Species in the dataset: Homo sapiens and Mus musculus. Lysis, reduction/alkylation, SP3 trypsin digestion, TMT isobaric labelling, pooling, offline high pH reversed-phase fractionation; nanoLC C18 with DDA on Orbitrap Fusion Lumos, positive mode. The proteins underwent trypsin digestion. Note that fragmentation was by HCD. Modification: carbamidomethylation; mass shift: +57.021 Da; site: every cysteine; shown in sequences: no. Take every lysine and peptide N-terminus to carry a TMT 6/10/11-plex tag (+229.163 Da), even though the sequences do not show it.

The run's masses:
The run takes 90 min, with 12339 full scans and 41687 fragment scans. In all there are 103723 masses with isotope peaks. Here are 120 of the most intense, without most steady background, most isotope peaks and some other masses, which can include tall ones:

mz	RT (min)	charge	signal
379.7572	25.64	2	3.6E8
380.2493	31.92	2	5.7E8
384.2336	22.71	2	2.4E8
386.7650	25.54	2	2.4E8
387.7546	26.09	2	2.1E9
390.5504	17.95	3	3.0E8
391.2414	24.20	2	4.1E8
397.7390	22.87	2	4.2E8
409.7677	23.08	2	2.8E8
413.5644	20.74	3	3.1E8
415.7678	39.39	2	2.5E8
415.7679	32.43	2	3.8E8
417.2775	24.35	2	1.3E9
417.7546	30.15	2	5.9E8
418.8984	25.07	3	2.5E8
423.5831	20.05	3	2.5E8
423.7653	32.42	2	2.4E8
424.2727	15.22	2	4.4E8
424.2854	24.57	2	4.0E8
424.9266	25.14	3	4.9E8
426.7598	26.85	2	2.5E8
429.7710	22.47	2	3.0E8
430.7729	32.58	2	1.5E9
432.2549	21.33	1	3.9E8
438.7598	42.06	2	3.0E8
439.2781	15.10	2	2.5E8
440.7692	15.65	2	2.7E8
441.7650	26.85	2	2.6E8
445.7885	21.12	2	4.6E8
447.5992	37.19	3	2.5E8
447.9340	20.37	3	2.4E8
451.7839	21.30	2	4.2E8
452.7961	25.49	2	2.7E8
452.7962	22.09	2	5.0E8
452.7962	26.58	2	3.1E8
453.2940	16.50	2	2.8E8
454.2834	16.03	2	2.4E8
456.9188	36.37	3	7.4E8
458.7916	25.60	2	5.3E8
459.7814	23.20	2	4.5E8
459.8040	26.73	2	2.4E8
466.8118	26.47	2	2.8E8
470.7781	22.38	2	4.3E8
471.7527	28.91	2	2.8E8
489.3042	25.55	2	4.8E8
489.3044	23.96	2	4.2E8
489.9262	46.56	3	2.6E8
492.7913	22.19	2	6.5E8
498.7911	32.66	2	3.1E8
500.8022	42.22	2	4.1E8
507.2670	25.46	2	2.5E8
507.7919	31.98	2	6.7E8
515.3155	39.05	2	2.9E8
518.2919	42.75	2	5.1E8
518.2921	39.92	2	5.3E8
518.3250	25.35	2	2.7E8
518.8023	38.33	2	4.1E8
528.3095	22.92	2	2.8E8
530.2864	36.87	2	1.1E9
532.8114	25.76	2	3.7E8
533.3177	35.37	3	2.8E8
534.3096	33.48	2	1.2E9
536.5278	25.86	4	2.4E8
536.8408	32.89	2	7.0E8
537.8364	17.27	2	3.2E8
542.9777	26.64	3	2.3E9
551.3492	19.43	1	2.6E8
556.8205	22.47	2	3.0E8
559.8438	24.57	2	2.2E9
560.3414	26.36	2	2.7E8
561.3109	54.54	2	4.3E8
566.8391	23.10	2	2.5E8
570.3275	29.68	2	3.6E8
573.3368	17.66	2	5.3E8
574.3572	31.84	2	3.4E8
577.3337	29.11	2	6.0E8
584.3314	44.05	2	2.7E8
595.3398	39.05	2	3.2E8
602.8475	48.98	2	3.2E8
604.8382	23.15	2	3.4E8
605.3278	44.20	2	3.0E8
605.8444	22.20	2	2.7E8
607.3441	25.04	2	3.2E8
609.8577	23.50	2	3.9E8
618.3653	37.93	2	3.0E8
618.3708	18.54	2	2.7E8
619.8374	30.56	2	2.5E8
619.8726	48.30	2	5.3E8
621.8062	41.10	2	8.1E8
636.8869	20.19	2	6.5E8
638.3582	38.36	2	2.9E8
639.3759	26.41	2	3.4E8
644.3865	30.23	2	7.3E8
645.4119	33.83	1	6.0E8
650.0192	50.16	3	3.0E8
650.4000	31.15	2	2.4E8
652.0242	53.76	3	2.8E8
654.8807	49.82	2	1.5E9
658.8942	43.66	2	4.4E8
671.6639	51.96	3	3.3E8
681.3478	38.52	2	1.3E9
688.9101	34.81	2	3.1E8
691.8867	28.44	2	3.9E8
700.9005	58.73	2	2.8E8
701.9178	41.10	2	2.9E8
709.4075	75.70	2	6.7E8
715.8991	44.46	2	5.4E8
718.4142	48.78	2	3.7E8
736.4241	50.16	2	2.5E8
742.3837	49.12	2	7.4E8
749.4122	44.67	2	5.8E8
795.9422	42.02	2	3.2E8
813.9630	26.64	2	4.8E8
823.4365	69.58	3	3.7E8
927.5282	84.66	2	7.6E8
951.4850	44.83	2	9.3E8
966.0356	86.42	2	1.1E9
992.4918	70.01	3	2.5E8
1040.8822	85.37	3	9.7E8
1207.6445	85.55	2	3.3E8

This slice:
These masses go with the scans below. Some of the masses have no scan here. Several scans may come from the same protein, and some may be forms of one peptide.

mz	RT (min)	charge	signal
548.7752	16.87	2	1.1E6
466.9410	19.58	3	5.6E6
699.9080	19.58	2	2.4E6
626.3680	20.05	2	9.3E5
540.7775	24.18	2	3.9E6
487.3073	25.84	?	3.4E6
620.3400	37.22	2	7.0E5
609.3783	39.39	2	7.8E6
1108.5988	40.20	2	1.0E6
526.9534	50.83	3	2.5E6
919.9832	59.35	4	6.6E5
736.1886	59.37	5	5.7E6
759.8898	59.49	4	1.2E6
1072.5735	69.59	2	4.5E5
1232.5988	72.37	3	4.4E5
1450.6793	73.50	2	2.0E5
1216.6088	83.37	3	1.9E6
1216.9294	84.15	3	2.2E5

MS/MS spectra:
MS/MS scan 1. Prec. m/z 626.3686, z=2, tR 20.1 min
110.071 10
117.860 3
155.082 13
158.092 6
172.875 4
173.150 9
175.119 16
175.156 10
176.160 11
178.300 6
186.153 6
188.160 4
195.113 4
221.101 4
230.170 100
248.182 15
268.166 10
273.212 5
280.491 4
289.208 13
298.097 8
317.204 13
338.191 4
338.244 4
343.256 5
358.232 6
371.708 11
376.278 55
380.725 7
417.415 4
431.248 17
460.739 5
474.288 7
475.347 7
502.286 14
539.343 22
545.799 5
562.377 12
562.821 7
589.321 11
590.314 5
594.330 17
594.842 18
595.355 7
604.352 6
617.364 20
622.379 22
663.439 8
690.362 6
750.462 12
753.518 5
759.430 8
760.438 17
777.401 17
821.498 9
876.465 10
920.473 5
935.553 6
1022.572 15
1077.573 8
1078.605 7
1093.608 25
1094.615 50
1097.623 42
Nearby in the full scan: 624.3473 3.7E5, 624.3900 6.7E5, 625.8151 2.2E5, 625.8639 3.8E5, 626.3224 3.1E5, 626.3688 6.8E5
Peak identities:
- 230.170: whole tag
- 376.278: y1
- 617.364: precursor-H2O++
- 431.248: b2
- 777.401: b6
- 502.286: b3
- 317.204: b1
- 289.208: a1
- 562.377: y3
- 750.462: y5
- 589.321: b4
- 876.465: b7
- 821.498: y6
- 663.439: y4
- 475.347: y2
- 474.288: a3
- 935.553: y7
- 690.362: b5
Likeliest peptide: SNASTSVK [high, 99%]
From: Probable JmjC domain-containing histone demethylation protein 2C (Jmjd1c, Q69ZK6)

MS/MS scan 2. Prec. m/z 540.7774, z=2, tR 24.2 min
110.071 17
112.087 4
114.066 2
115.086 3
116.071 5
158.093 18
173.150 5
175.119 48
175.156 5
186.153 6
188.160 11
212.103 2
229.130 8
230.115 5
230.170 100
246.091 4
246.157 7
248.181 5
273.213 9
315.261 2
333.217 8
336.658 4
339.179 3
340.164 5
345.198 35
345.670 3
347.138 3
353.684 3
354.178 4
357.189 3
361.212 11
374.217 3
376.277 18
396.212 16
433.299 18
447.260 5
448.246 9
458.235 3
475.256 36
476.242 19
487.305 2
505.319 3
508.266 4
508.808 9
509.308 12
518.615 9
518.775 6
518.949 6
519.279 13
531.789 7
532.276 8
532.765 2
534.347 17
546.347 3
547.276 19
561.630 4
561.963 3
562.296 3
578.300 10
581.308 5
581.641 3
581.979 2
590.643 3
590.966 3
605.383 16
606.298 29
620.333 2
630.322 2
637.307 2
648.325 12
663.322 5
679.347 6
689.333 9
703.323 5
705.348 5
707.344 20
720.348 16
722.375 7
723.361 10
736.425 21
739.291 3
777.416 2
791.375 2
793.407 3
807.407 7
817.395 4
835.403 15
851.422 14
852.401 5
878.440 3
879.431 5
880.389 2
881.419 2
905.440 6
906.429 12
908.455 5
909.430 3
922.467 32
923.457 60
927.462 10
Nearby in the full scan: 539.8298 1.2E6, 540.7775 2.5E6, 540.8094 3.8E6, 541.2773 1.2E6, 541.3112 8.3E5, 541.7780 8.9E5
Peak identities:
- 230.170: whole tag
- 175.119: y1
- 475.256: b2
- 606.298: b3
- 707.344: b4
- 158.093: y1-NH3
- 720.348: y6
- 835.403: b5
- 361.212: b1
- 578.300: a3
- 689.333: b4-H2O
- 229.130: y2-NH3
- 333.217: a1
- 246.157: y2
- 807.407: a5
- 679.347: a4
- 447.260: a2
- 703.323: y6-NH3
- 817.395: b5-H2O
- 112.087: R-NH3 immonium
- 458.235: b2-NH3
- 357.189: y3-NH3
- 374.217: y3
- 347.138: int. NMT
Likeliest peptide: MNMTQAR [high, 99%]
From: Erlin-1 (Erlin1, Q91X78)

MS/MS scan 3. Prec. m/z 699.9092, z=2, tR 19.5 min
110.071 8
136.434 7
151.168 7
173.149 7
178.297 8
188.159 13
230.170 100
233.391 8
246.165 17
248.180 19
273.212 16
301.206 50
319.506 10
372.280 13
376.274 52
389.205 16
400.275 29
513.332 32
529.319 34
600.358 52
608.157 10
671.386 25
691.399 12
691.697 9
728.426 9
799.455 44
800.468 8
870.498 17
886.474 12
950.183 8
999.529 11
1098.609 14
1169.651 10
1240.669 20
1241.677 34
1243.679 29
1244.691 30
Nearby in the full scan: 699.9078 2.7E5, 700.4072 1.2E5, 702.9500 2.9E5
Peak identities:
- 230.170: whole tag
- 376.274: y1
- 600.358: b4
- 301.206: b1
- 799.455: b6
- 529.319: b3
- 513.332: y2
- 400.275: b2
- 671.386: b5
- 870.498: y6
- 273.212: a1
- 1098.609: y8
- 372.280: a2
- 886.474: b7
- 691.399: precursor-NH3++
- 999.529: y7
- 728.426: y4
- 110.071: H immonium
Likeliest peptide: AVEAAQSHK [high, 99%]
From: Alanine aminotransferase 2 (Gpt2, Q8BGT5)

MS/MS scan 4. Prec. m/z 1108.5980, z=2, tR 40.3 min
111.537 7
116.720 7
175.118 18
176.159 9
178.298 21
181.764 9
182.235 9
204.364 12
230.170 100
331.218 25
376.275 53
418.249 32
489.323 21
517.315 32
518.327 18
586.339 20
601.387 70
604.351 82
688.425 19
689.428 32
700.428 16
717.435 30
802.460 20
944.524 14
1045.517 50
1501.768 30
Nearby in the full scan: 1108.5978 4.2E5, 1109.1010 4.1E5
Peak identities:
- 230.170: whole tag
- 604.351: b4
- 601.387: y3
- 376.275: y1
- 517.315: b3
- 418.249: b2
- 717.435: b5
- 331.218: b1
- 489.323: a3
- 586.339: b4-H2O
- 802.460: y5
- 688.425: y4
Likeliest peptide: TSVSLPESQQQNSPQK [high, 99%]
From: Probable JmjC domain-containing histone demethylation protein 2C (Jmjd1c, Q69ZK6)

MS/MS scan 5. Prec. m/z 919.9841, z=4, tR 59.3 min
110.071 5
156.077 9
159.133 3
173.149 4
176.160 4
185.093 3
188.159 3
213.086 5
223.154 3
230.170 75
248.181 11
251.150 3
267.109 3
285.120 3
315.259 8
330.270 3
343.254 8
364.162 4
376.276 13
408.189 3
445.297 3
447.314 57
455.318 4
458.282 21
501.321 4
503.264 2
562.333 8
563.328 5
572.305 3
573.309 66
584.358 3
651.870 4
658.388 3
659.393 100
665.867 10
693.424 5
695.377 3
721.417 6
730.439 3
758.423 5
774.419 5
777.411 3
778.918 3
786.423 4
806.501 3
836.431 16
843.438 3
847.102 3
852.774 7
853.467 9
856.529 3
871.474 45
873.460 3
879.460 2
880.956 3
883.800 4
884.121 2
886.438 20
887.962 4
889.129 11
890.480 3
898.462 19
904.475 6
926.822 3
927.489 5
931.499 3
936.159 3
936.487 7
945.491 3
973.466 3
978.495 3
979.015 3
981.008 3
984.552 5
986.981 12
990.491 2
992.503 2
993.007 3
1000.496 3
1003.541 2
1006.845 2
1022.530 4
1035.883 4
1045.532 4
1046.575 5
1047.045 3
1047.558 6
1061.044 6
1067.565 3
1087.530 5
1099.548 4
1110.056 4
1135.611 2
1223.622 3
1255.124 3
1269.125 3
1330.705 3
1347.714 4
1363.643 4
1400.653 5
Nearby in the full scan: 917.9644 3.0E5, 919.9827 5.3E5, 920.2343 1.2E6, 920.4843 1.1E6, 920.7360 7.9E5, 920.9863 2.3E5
Peak identities:
- 659.393: y4
- 230.170: whole tag
- 573.309: b3
- 447.314: y2
- 871.474: y6
- 458.282: b2
- 886.438: b6
- 898.462: b17+++
- 836.431: b11++
- 376.276: y1
- 986.981: b13++
- 665.867: b8++
- 853.467: y6-H2O
- 343.254: b1
- 315.259: a1
- 852.774: b16+++
- 936.487: b18+++ M+1
- 721.417: int. KPEH
- 774.419: y5
- 213.086: int. DP
- 984.552: y7
- 110.071: H immonium
- 758.423: int. PTDSK
- 1347.714: y10
- 455.318: int. KP
- 364.162: int. PEH
- 777.411: b14+++
- 973.466: b7
- 1000.496: int. PEDWDK
- 267.109: int. EH
- 445.297: int. SK
- 778.918: b10++
- 251.150: int. HI
- 584.358: int. KPE
- 936.159: b18+++
- 223.154: int. HI-CO
- 185.093: int. DP-CO
- 1006.845: b20+++
- 1003.541: y13++
Likeliest peptide: IDDPTDSKPEDWDKPEHIPDPDAK [high, 99%]
From: Calreticulin (Calr, P14211)

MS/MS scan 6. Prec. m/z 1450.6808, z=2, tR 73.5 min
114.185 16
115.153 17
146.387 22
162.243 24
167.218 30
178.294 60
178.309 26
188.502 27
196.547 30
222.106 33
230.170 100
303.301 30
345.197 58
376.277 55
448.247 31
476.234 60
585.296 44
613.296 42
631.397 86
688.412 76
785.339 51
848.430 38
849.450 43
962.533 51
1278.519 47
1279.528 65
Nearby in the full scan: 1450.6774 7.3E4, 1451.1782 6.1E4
Peak identities:
- 230.170: whole tag
- 631.397: y4
- 688.412: y5
- 1279.528: b9 M+1
- 476.234: b2
- 345.197: b1
- 376.277: y1
- 785.339: b5
- 1278.519: b9
- 585.296: a3
- 613.296: b3
- 448.247: a2
Likeliest peptide: DMHGDSEYNIMFGPDICGPGTK with an M+1 precursor [fairly high, 90%]
From: Calreticulin (Calr, P14211)

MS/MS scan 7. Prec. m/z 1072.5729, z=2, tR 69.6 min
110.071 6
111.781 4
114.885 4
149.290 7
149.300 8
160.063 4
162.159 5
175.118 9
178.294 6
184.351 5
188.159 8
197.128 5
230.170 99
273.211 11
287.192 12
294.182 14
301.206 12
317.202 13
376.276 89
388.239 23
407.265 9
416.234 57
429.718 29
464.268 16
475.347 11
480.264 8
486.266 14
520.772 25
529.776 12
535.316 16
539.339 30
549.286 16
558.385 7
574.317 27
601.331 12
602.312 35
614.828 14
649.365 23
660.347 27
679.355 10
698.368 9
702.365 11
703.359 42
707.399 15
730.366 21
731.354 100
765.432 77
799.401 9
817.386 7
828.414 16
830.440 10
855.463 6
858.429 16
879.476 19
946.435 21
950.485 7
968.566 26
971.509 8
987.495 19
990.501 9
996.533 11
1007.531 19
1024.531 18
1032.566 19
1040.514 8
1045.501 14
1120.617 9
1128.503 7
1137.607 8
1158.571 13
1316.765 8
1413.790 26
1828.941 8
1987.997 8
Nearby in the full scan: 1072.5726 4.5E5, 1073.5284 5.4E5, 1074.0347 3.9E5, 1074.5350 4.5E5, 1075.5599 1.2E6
Peak identities:
- 731.354: b4
- 230.170: whole tag
- 376.276: y1
- 765.432: y4
- 416.234: b2
- 703.359: a4
- 602.312: b3
- 539.339: y2
- 574.317: a3
- 1413.790: y10
- 388.239: a2
- 649.365: int. PPVIQN
- 1007.531: y6
- 879.476: y5
- 1024.531: b7
- 828.414: b5
- 707.399: y10++
- 294.182: int. PPV
- 287.192: b1
- 996.533: a7
- 1120.617: y7
- 407.265: int. PPVI
- 990.501: y6-NH3
- 1137.607: b8
- 197.128: int. PV
Likeliest peptide: GEWEPPVIQNPEYK [high, 99%]
From: Calreticulin (Calr, P14211)

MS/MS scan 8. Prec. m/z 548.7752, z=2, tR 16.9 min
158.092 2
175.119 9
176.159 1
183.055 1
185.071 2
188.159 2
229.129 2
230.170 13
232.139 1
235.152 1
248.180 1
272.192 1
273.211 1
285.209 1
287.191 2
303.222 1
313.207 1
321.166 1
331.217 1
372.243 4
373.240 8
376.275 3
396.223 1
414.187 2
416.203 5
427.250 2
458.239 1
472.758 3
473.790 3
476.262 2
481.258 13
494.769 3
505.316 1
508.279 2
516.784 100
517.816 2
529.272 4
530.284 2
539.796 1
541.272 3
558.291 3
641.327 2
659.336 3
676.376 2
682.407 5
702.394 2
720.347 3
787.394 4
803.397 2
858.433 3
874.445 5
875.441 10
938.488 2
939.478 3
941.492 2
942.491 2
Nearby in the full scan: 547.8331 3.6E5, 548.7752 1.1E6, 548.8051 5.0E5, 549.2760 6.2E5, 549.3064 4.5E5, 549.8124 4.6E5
Peak identities:
- 230.170: whole tag
- 175.119: y1
- 787.394: b5-CH4SO
- 720.347: y6
- 659.336: b4-CH4SO
- 858.433: b6-CH4SO
- 558.291: b3-CH4SO
- 158.092: y1-NH3
- 229.129: y2-NH3
- 427.250: b2-CH4SO
- 458.239: y4-NH3
Likeliest peptide: M[+15.9949]NMTQAR [fairly high, 85%]
From: Erlin-1 (Erlin1, Q91X78)

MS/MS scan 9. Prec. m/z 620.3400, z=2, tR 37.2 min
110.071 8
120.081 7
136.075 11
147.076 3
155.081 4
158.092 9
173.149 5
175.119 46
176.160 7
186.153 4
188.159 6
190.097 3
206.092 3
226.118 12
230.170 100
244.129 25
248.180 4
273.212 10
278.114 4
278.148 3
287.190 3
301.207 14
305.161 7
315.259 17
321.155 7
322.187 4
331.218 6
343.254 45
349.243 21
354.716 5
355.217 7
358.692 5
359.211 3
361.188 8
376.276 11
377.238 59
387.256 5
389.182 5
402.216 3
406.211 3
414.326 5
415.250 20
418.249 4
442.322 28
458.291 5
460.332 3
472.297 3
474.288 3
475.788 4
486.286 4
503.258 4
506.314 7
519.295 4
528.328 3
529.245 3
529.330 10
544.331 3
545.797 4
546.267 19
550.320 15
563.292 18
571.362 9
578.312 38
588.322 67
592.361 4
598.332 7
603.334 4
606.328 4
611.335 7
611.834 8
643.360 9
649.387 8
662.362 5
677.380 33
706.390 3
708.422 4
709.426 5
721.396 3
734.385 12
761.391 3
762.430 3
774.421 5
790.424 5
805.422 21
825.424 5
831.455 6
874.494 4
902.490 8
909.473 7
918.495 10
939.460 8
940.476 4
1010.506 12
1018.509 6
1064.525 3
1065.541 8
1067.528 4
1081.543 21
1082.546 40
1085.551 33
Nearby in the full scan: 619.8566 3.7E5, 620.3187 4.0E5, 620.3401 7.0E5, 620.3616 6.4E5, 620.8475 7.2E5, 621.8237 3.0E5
Peak identities:
- 230.170: whole tag
- 175.119: y1
- 578.312: b3
- 677.380: b4
- 415.250: b2
- 546.267: y5-NH3
- 563.292: y5
- 550.320: a3
- 301.207: b1
- 226.118: int. PGA
- 136.075: Y immonium
- 273.212: a1
- 158.092: y1-NH3
- 902.490: b7
- 611.834: precursor-H2O++ M+1
- 939.460: y8
- 649.387: a4
- 611.335: precursor-H2O++
- 321.155: y2-NH3
- 831.455: b6
- 825.424: y7
- 389.182: int. PGAY
- 662.362: y6
- 387.256: a2
- 874.494: a7
Likeliest peptide: ANYVPGAYR [high, 99%]
From: PCNA-associated factor (Pclaf, Q9CQX4)
Likely also present: TSTSQAIFR [z=2] - y2 322.187, b2 418.249, b3 519.295, b4 606.328, y6 721.396, b5 734.385, b6 805.422, y8 909.473

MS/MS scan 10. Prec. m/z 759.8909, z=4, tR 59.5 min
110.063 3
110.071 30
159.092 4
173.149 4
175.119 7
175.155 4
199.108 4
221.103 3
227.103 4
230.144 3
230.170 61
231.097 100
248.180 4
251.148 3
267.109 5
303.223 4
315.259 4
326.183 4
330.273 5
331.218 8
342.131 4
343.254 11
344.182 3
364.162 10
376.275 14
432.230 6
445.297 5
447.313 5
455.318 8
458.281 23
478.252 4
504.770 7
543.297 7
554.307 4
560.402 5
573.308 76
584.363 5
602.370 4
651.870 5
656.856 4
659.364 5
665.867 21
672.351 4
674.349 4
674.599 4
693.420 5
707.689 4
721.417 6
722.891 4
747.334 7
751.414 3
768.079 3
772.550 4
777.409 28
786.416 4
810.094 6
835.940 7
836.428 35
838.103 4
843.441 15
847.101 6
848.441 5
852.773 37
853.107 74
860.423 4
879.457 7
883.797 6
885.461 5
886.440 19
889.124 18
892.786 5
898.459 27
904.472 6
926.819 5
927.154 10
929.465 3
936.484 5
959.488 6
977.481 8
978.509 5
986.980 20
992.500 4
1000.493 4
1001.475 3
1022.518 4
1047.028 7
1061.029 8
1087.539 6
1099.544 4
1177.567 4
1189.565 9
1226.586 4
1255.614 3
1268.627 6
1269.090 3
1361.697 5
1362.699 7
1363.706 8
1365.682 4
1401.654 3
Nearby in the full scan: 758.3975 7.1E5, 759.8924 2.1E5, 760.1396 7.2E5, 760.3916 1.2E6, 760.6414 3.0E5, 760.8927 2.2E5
Against scan 5, the neutral mass is about 640.37 Da lighter. The peaks in common include scan 5's b3, b6, b8++, b11++, b13++, b14+++, b16+++ and b17+++. Shifted by that mass: that scan's y6 to 231.097 (y2 here), y7 to 344.182 (y3 here).
Peak identities:
- 231.097: y2
- 573.308: b3
- 853.107: b16+++ M+1
- 230.170: whole tag
- 852.773: b16+++
- 836.428: b11++
- 110.071: H immonium
- 777.409: b14+++
- 898.459: b17+++
- 458.281: b2
- 665.867: b8++
- 986.980: b13++
- 886.440: b6
- 343.254: b1
- 364.162: int. PEH
- 455.318: int. KP
- 721.417: int. KPEH
- 445.297: int. SK
- 267.109: int. EH
- 584.363: int. KPE
- 159.092: W immonium
- 674.349: y9-H2O++
- 199.108: int. PT
- 1000.493: int. PEDWDK
- 342.131: int. PED
- 656.856: b8-H2O++
- 315.259: a1
- 227.103: int. PE
- 860.423: y18+++
- 344.182: y3
- 929.465: b12++
- 251.148: int. HI
Likeliest peptide: IDDPTDSKPEDWDKPEHIPD [high, 99%]
From: Calreticulin (Calr, P14211)

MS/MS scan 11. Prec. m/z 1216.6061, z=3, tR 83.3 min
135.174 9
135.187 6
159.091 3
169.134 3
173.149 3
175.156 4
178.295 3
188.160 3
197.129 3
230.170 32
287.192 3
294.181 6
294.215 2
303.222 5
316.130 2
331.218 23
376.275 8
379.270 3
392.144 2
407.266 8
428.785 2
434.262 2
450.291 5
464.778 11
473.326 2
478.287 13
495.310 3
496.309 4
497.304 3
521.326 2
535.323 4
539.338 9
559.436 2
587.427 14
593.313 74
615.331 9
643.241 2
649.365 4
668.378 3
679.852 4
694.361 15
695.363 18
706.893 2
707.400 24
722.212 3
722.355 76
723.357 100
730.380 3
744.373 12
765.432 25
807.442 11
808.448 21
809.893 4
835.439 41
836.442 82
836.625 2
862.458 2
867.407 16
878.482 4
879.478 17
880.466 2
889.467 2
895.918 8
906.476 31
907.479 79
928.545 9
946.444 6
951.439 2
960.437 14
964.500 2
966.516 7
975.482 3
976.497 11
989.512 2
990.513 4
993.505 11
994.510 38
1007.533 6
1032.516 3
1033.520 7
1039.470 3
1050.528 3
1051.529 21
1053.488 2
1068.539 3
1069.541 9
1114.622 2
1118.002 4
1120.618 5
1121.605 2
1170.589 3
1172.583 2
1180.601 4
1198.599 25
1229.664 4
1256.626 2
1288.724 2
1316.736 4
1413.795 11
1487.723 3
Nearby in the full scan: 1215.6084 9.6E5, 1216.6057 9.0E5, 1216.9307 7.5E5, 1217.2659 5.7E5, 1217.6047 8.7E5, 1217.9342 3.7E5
Relative to scan 7, this peptide measures about 1503.67 Da heavier. Recurring here: that scan's y1, y2, y4, y5, y6, y7, y10 and y10++.
Peak identities:
- 230.170: whole tag
- 765.432: y4
- 707.400: y10++
- 879.478: y5
- 867.407: b10++
- 587.427: b1
- 960.437: b12++
- 744.373: b8++
- 464.778: b4++
- 1413.795: y10
- 539.338: y2
- 928.545: b4
- 615.331: b6++
- 895.918: b11++
- 407.266: b3++
- 376.275: y1
- 294.181: int. PPV
- 1007.533: y6
- 1120.618: y7
- 679.852: b7++
- 535.323: int. PPVIQ
- 809.893: b9++
- 990.513: y6-NH3
- 1118.002: b14++
- 1229.664: b6
- 1316.736: y9
- 649.365: int. PPVIQN
- 159.091: W immonium
- 1487.723: b8
- 668.378: y3
- 1053.488: b13++
- 951.439: b12-H2O++
- 989.512: y6-H2O
- 862.458: y5-NH3
- 1114.622: b5
- 559.436: a1
- 521.326: y2-H2O
- 294.215: b1++
Likeliest peptide: KPEDWDEEMDGEWEPPVIQNPEYK [fairly high, 90%]
From: Calreticulin (Calr, P14211)

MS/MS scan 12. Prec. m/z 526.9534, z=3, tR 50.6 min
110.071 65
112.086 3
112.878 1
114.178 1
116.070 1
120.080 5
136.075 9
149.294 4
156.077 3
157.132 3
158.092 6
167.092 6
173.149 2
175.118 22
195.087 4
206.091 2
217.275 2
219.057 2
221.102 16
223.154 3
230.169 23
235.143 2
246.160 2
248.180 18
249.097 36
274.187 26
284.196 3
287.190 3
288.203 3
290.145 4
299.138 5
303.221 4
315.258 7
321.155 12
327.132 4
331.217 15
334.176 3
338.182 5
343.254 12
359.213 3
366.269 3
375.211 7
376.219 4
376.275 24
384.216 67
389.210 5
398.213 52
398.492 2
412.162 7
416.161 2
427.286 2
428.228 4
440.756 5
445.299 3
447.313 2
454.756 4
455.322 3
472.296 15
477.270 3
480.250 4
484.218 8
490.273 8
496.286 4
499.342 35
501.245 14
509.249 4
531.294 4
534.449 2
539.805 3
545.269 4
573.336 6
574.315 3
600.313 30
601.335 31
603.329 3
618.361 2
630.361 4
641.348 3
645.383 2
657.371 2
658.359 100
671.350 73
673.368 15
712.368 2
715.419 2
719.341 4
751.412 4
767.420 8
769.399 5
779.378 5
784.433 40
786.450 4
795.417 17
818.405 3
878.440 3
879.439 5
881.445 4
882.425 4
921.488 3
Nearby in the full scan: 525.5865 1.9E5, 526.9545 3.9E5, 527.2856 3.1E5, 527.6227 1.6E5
Peak identities:
- 658.359: b4
- 671.350: y5
- 110.071: H immonium
- 398.213: b5++
- 784.433: y6
- 601.335: b3
- 600.313: y4
- 230.169: whole tag
- 175.118: y1
- 795.417: b5
- 472.296: b2
- 501.245: y3
- 321.155: y2-NH3
- 343.254: b1
- 136.075: Y immonium
- 767.420: a5
- 484.218: y3-NH3
- 490.273: b7++
- 315.258: a1
- 158.092: y1-NH3
- 167.092: int. GH-CO
- 338.182: y2
- 299.138: int. YY-CO
- 389.210: b5-H2O++
- 454.756: b6++
- 195.087: int. GH
- 327.132: int. YY
- 630.361: a4
- 112.086: R-NH3 immonium
- 921.488: y7
- 334.176: int. AVY
- 284.196: int. LAV
- 539.805: b8++
Likeliest peptide: IEEGHLAVYYR [high, 99%]
From: Erlin-1 (Erlin1, Q91X78)

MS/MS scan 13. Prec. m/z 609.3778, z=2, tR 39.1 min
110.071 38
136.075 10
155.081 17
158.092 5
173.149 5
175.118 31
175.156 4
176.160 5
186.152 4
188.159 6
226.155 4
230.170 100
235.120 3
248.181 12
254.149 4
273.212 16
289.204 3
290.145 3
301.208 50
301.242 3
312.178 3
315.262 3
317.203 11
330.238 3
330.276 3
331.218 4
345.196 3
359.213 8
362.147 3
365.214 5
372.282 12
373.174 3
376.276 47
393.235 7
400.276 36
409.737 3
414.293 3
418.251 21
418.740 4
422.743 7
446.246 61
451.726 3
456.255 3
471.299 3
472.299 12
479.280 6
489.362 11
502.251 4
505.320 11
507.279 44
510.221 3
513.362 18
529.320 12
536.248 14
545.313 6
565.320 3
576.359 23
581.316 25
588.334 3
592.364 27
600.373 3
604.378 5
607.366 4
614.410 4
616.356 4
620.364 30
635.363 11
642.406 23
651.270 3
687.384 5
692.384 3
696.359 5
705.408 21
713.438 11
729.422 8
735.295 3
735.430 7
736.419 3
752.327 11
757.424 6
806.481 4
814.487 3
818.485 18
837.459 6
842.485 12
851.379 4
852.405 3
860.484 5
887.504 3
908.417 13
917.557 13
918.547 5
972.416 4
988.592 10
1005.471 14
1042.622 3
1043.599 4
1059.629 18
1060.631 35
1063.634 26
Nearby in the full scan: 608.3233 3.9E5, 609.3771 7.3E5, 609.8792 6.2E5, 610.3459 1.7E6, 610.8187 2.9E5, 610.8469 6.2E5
Peak identities:
- 230.170: whole tag
- 301.208: b1
- 376.276: y1
- 400.276: b2
- 576.359: y3
- 642.406: b4
- 705.408: y4
- 513.362: b3
- 818.485: y5
- 273.212: a1
- 917.557: y6
- 842.485: b6
- 372.282: a2
- 505.320: y2
- 713.438: b5
- 687.384: y4-H2O
- 614.410: a4
- 814.487: a6
- 600.373: precursor-H2O++
Likeliest peptide: AVIEAEK [medium, 80%]
From: Erlin-1 (Erlin1, Q91X78), if the peptide is right

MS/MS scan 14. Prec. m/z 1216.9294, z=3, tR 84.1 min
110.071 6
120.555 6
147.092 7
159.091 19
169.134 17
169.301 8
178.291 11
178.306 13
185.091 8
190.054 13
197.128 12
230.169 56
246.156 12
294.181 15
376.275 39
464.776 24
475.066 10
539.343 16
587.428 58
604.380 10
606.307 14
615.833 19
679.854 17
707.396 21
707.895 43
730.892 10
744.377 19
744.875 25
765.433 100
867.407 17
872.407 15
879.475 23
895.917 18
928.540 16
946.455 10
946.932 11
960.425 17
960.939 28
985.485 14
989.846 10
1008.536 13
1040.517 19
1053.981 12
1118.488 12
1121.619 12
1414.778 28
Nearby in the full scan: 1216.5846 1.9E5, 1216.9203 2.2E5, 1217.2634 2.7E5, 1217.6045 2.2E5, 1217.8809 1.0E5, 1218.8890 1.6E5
Against scan 11, this peptide measures about 0.97 Da heavier. Recurring here: that scan's b8++, b10++, b11++, b12++, y1, y2, y4 and y5. Moved by the same mass, divided by the ion's charge: that scan's y10 to 1414.778, y10++ to 707.895.
Peak identities:
- 765.433: y4
- 587.428: b1
- 230.169: whole tag
- 707.895: y10++
- 376.275: y1
- 1414.778: y10
- 744.875: b8++ M+1
- 464.776: b4++
- 879.475: y5
- 159.091: W immonium
- 744.377: b8++
- 895.917: b11++
- 679.854: b7++
- 169.134: int. PV-CO
- 960.425: b12++
- 867.407: b10++
- 539.343: y2
- 928.540: b4
- 294.181: int. PPV
- 1008.536: y6
- 1121.619: y7
- 197.128: int. PV
Likeliest peptide: KPEDWDEEMDGEWEPPVIQ[+0.9840]NPEYK [fairly high, 90%]; KPEDWDEEMDGEWEPPVIQN[+0.9840]PEYK [very low, 5%]
Positional isomers that this scan does not fully resolve.
From: Calreticulin (Calr, P14211)

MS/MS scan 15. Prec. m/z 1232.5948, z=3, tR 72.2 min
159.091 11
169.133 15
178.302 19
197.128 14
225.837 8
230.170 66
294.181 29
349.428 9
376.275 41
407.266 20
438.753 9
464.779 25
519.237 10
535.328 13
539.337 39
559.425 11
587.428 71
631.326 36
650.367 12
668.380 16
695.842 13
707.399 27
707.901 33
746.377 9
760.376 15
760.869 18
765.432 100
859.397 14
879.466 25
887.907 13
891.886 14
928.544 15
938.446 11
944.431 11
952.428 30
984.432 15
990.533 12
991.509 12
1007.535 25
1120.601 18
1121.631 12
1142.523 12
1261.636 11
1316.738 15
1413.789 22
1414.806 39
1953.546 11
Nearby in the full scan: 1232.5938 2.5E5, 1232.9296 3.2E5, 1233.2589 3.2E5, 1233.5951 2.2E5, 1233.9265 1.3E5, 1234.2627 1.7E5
Relative to scan 11, the neutral mass is about 47.97 Da heavier. The peaks in common include scan 11's y2, y3, y4, y5, y6, y9, y10 and y10++. Shifted by that mass, divided by the ion's charge: that scan's b12++ to 984.432.
Peak identities:
- 765.432: y4
- 587.428: b1
- 230.170: whole tag
- 376.275: y1
- 539.337: y2
- 631.326: b6++
- 707.901: y10++ M+1
- 294.181: int. PPV
- 707.399: y10++
- 879.466: y5
- 1007.535: y6
- 464.779: b4++
- 1413.789: y10
- 407.266: b3++
- 668.380: y3
- 1316.738: y9
- 928.544: b4
- 984.432: b12++
- 169.133: int. PV-CO
- 760.376: b8++
- 197.128: int. PV
- 695.842: b7++
- 650.367: y3-H2O
- 1261.636: b6
- 559.425: a1
- 159.091: W immonium
Likeliest peptide: KPEDW[+31.9898]DEEM[+15.9949]DGEWEPPVIQNPEYK [fairly high, 85%]
From: Calreticulin (Calr, P14211)

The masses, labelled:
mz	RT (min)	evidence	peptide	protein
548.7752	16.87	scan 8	M[+15.9949]NMTQAR	Erlin1
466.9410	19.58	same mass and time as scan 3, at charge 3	AVEAAQSHK	Gpt2
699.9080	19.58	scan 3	AVEAAQSHK	Gpt2
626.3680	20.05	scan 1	SNASTSVK	Jmjd1c
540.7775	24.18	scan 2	MNMTQAR	Erlin1
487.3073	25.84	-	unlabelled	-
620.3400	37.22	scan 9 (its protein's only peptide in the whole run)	ANYVPGAYR	Pclaf (rests on one peptide)
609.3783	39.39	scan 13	AVIEAEK (uncertain)	Erlin1, if the peptide is right
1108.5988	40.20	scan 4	TSVSLPESQQQNSPQK	Jmjd1c
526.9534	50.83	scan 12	IEEGHLAVYYR	Erlin1
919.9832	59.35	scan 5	IDDPTDSKPEDWDKPEHIPDPDAK	Calr
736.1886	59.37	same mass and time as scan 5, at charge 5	IDDPTDSKPEDWDKPEHIPDPDAK	Calr
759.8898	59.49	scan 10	IDDPTDSKPEDWDKPEHIPD	Calr
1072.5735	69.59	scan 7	GEWEPPVIQNPEYK	Calr
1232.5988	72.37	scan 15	KPEDW[+31.9898]DEEM[+15.9949]DGEWEPPVIQNPEYK	Calr
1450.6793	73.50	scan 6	DMHGDSEYNIMFGPDICGPGTK with an M+1 precursor	Calr
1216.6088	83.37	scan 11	KPEDWDEEMDGEWEPPVIQNPEYK	Calr
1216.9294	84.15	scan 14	KPEDWDEEMDGEWEPPVIQ[+0.9840]NPEYK (site uncertain)	Calr

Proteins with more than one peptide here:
- Scans 1 and 4: 2 peptides of Probable JmjC domain-containing histone demethylation protein 2C (Jmjd1c, Q69ZK6). These scans cover residues 788-795 and 1777-1792 of its 2350 residues.
- Scans 2, 8 and 12: 2 peptides of Erlin-1 (Erlin1, Q91X78). These scans cover residues 1-7 and 28-38 of its 348 residues. Scan 13 may belong here too.
- Scans 5, 6, 7, 10, 11, 14 and 15: 5 peptides of Calreticulin (Calr, P14211). These scans cover residues 121-142 and 225-272 of its 416 residues.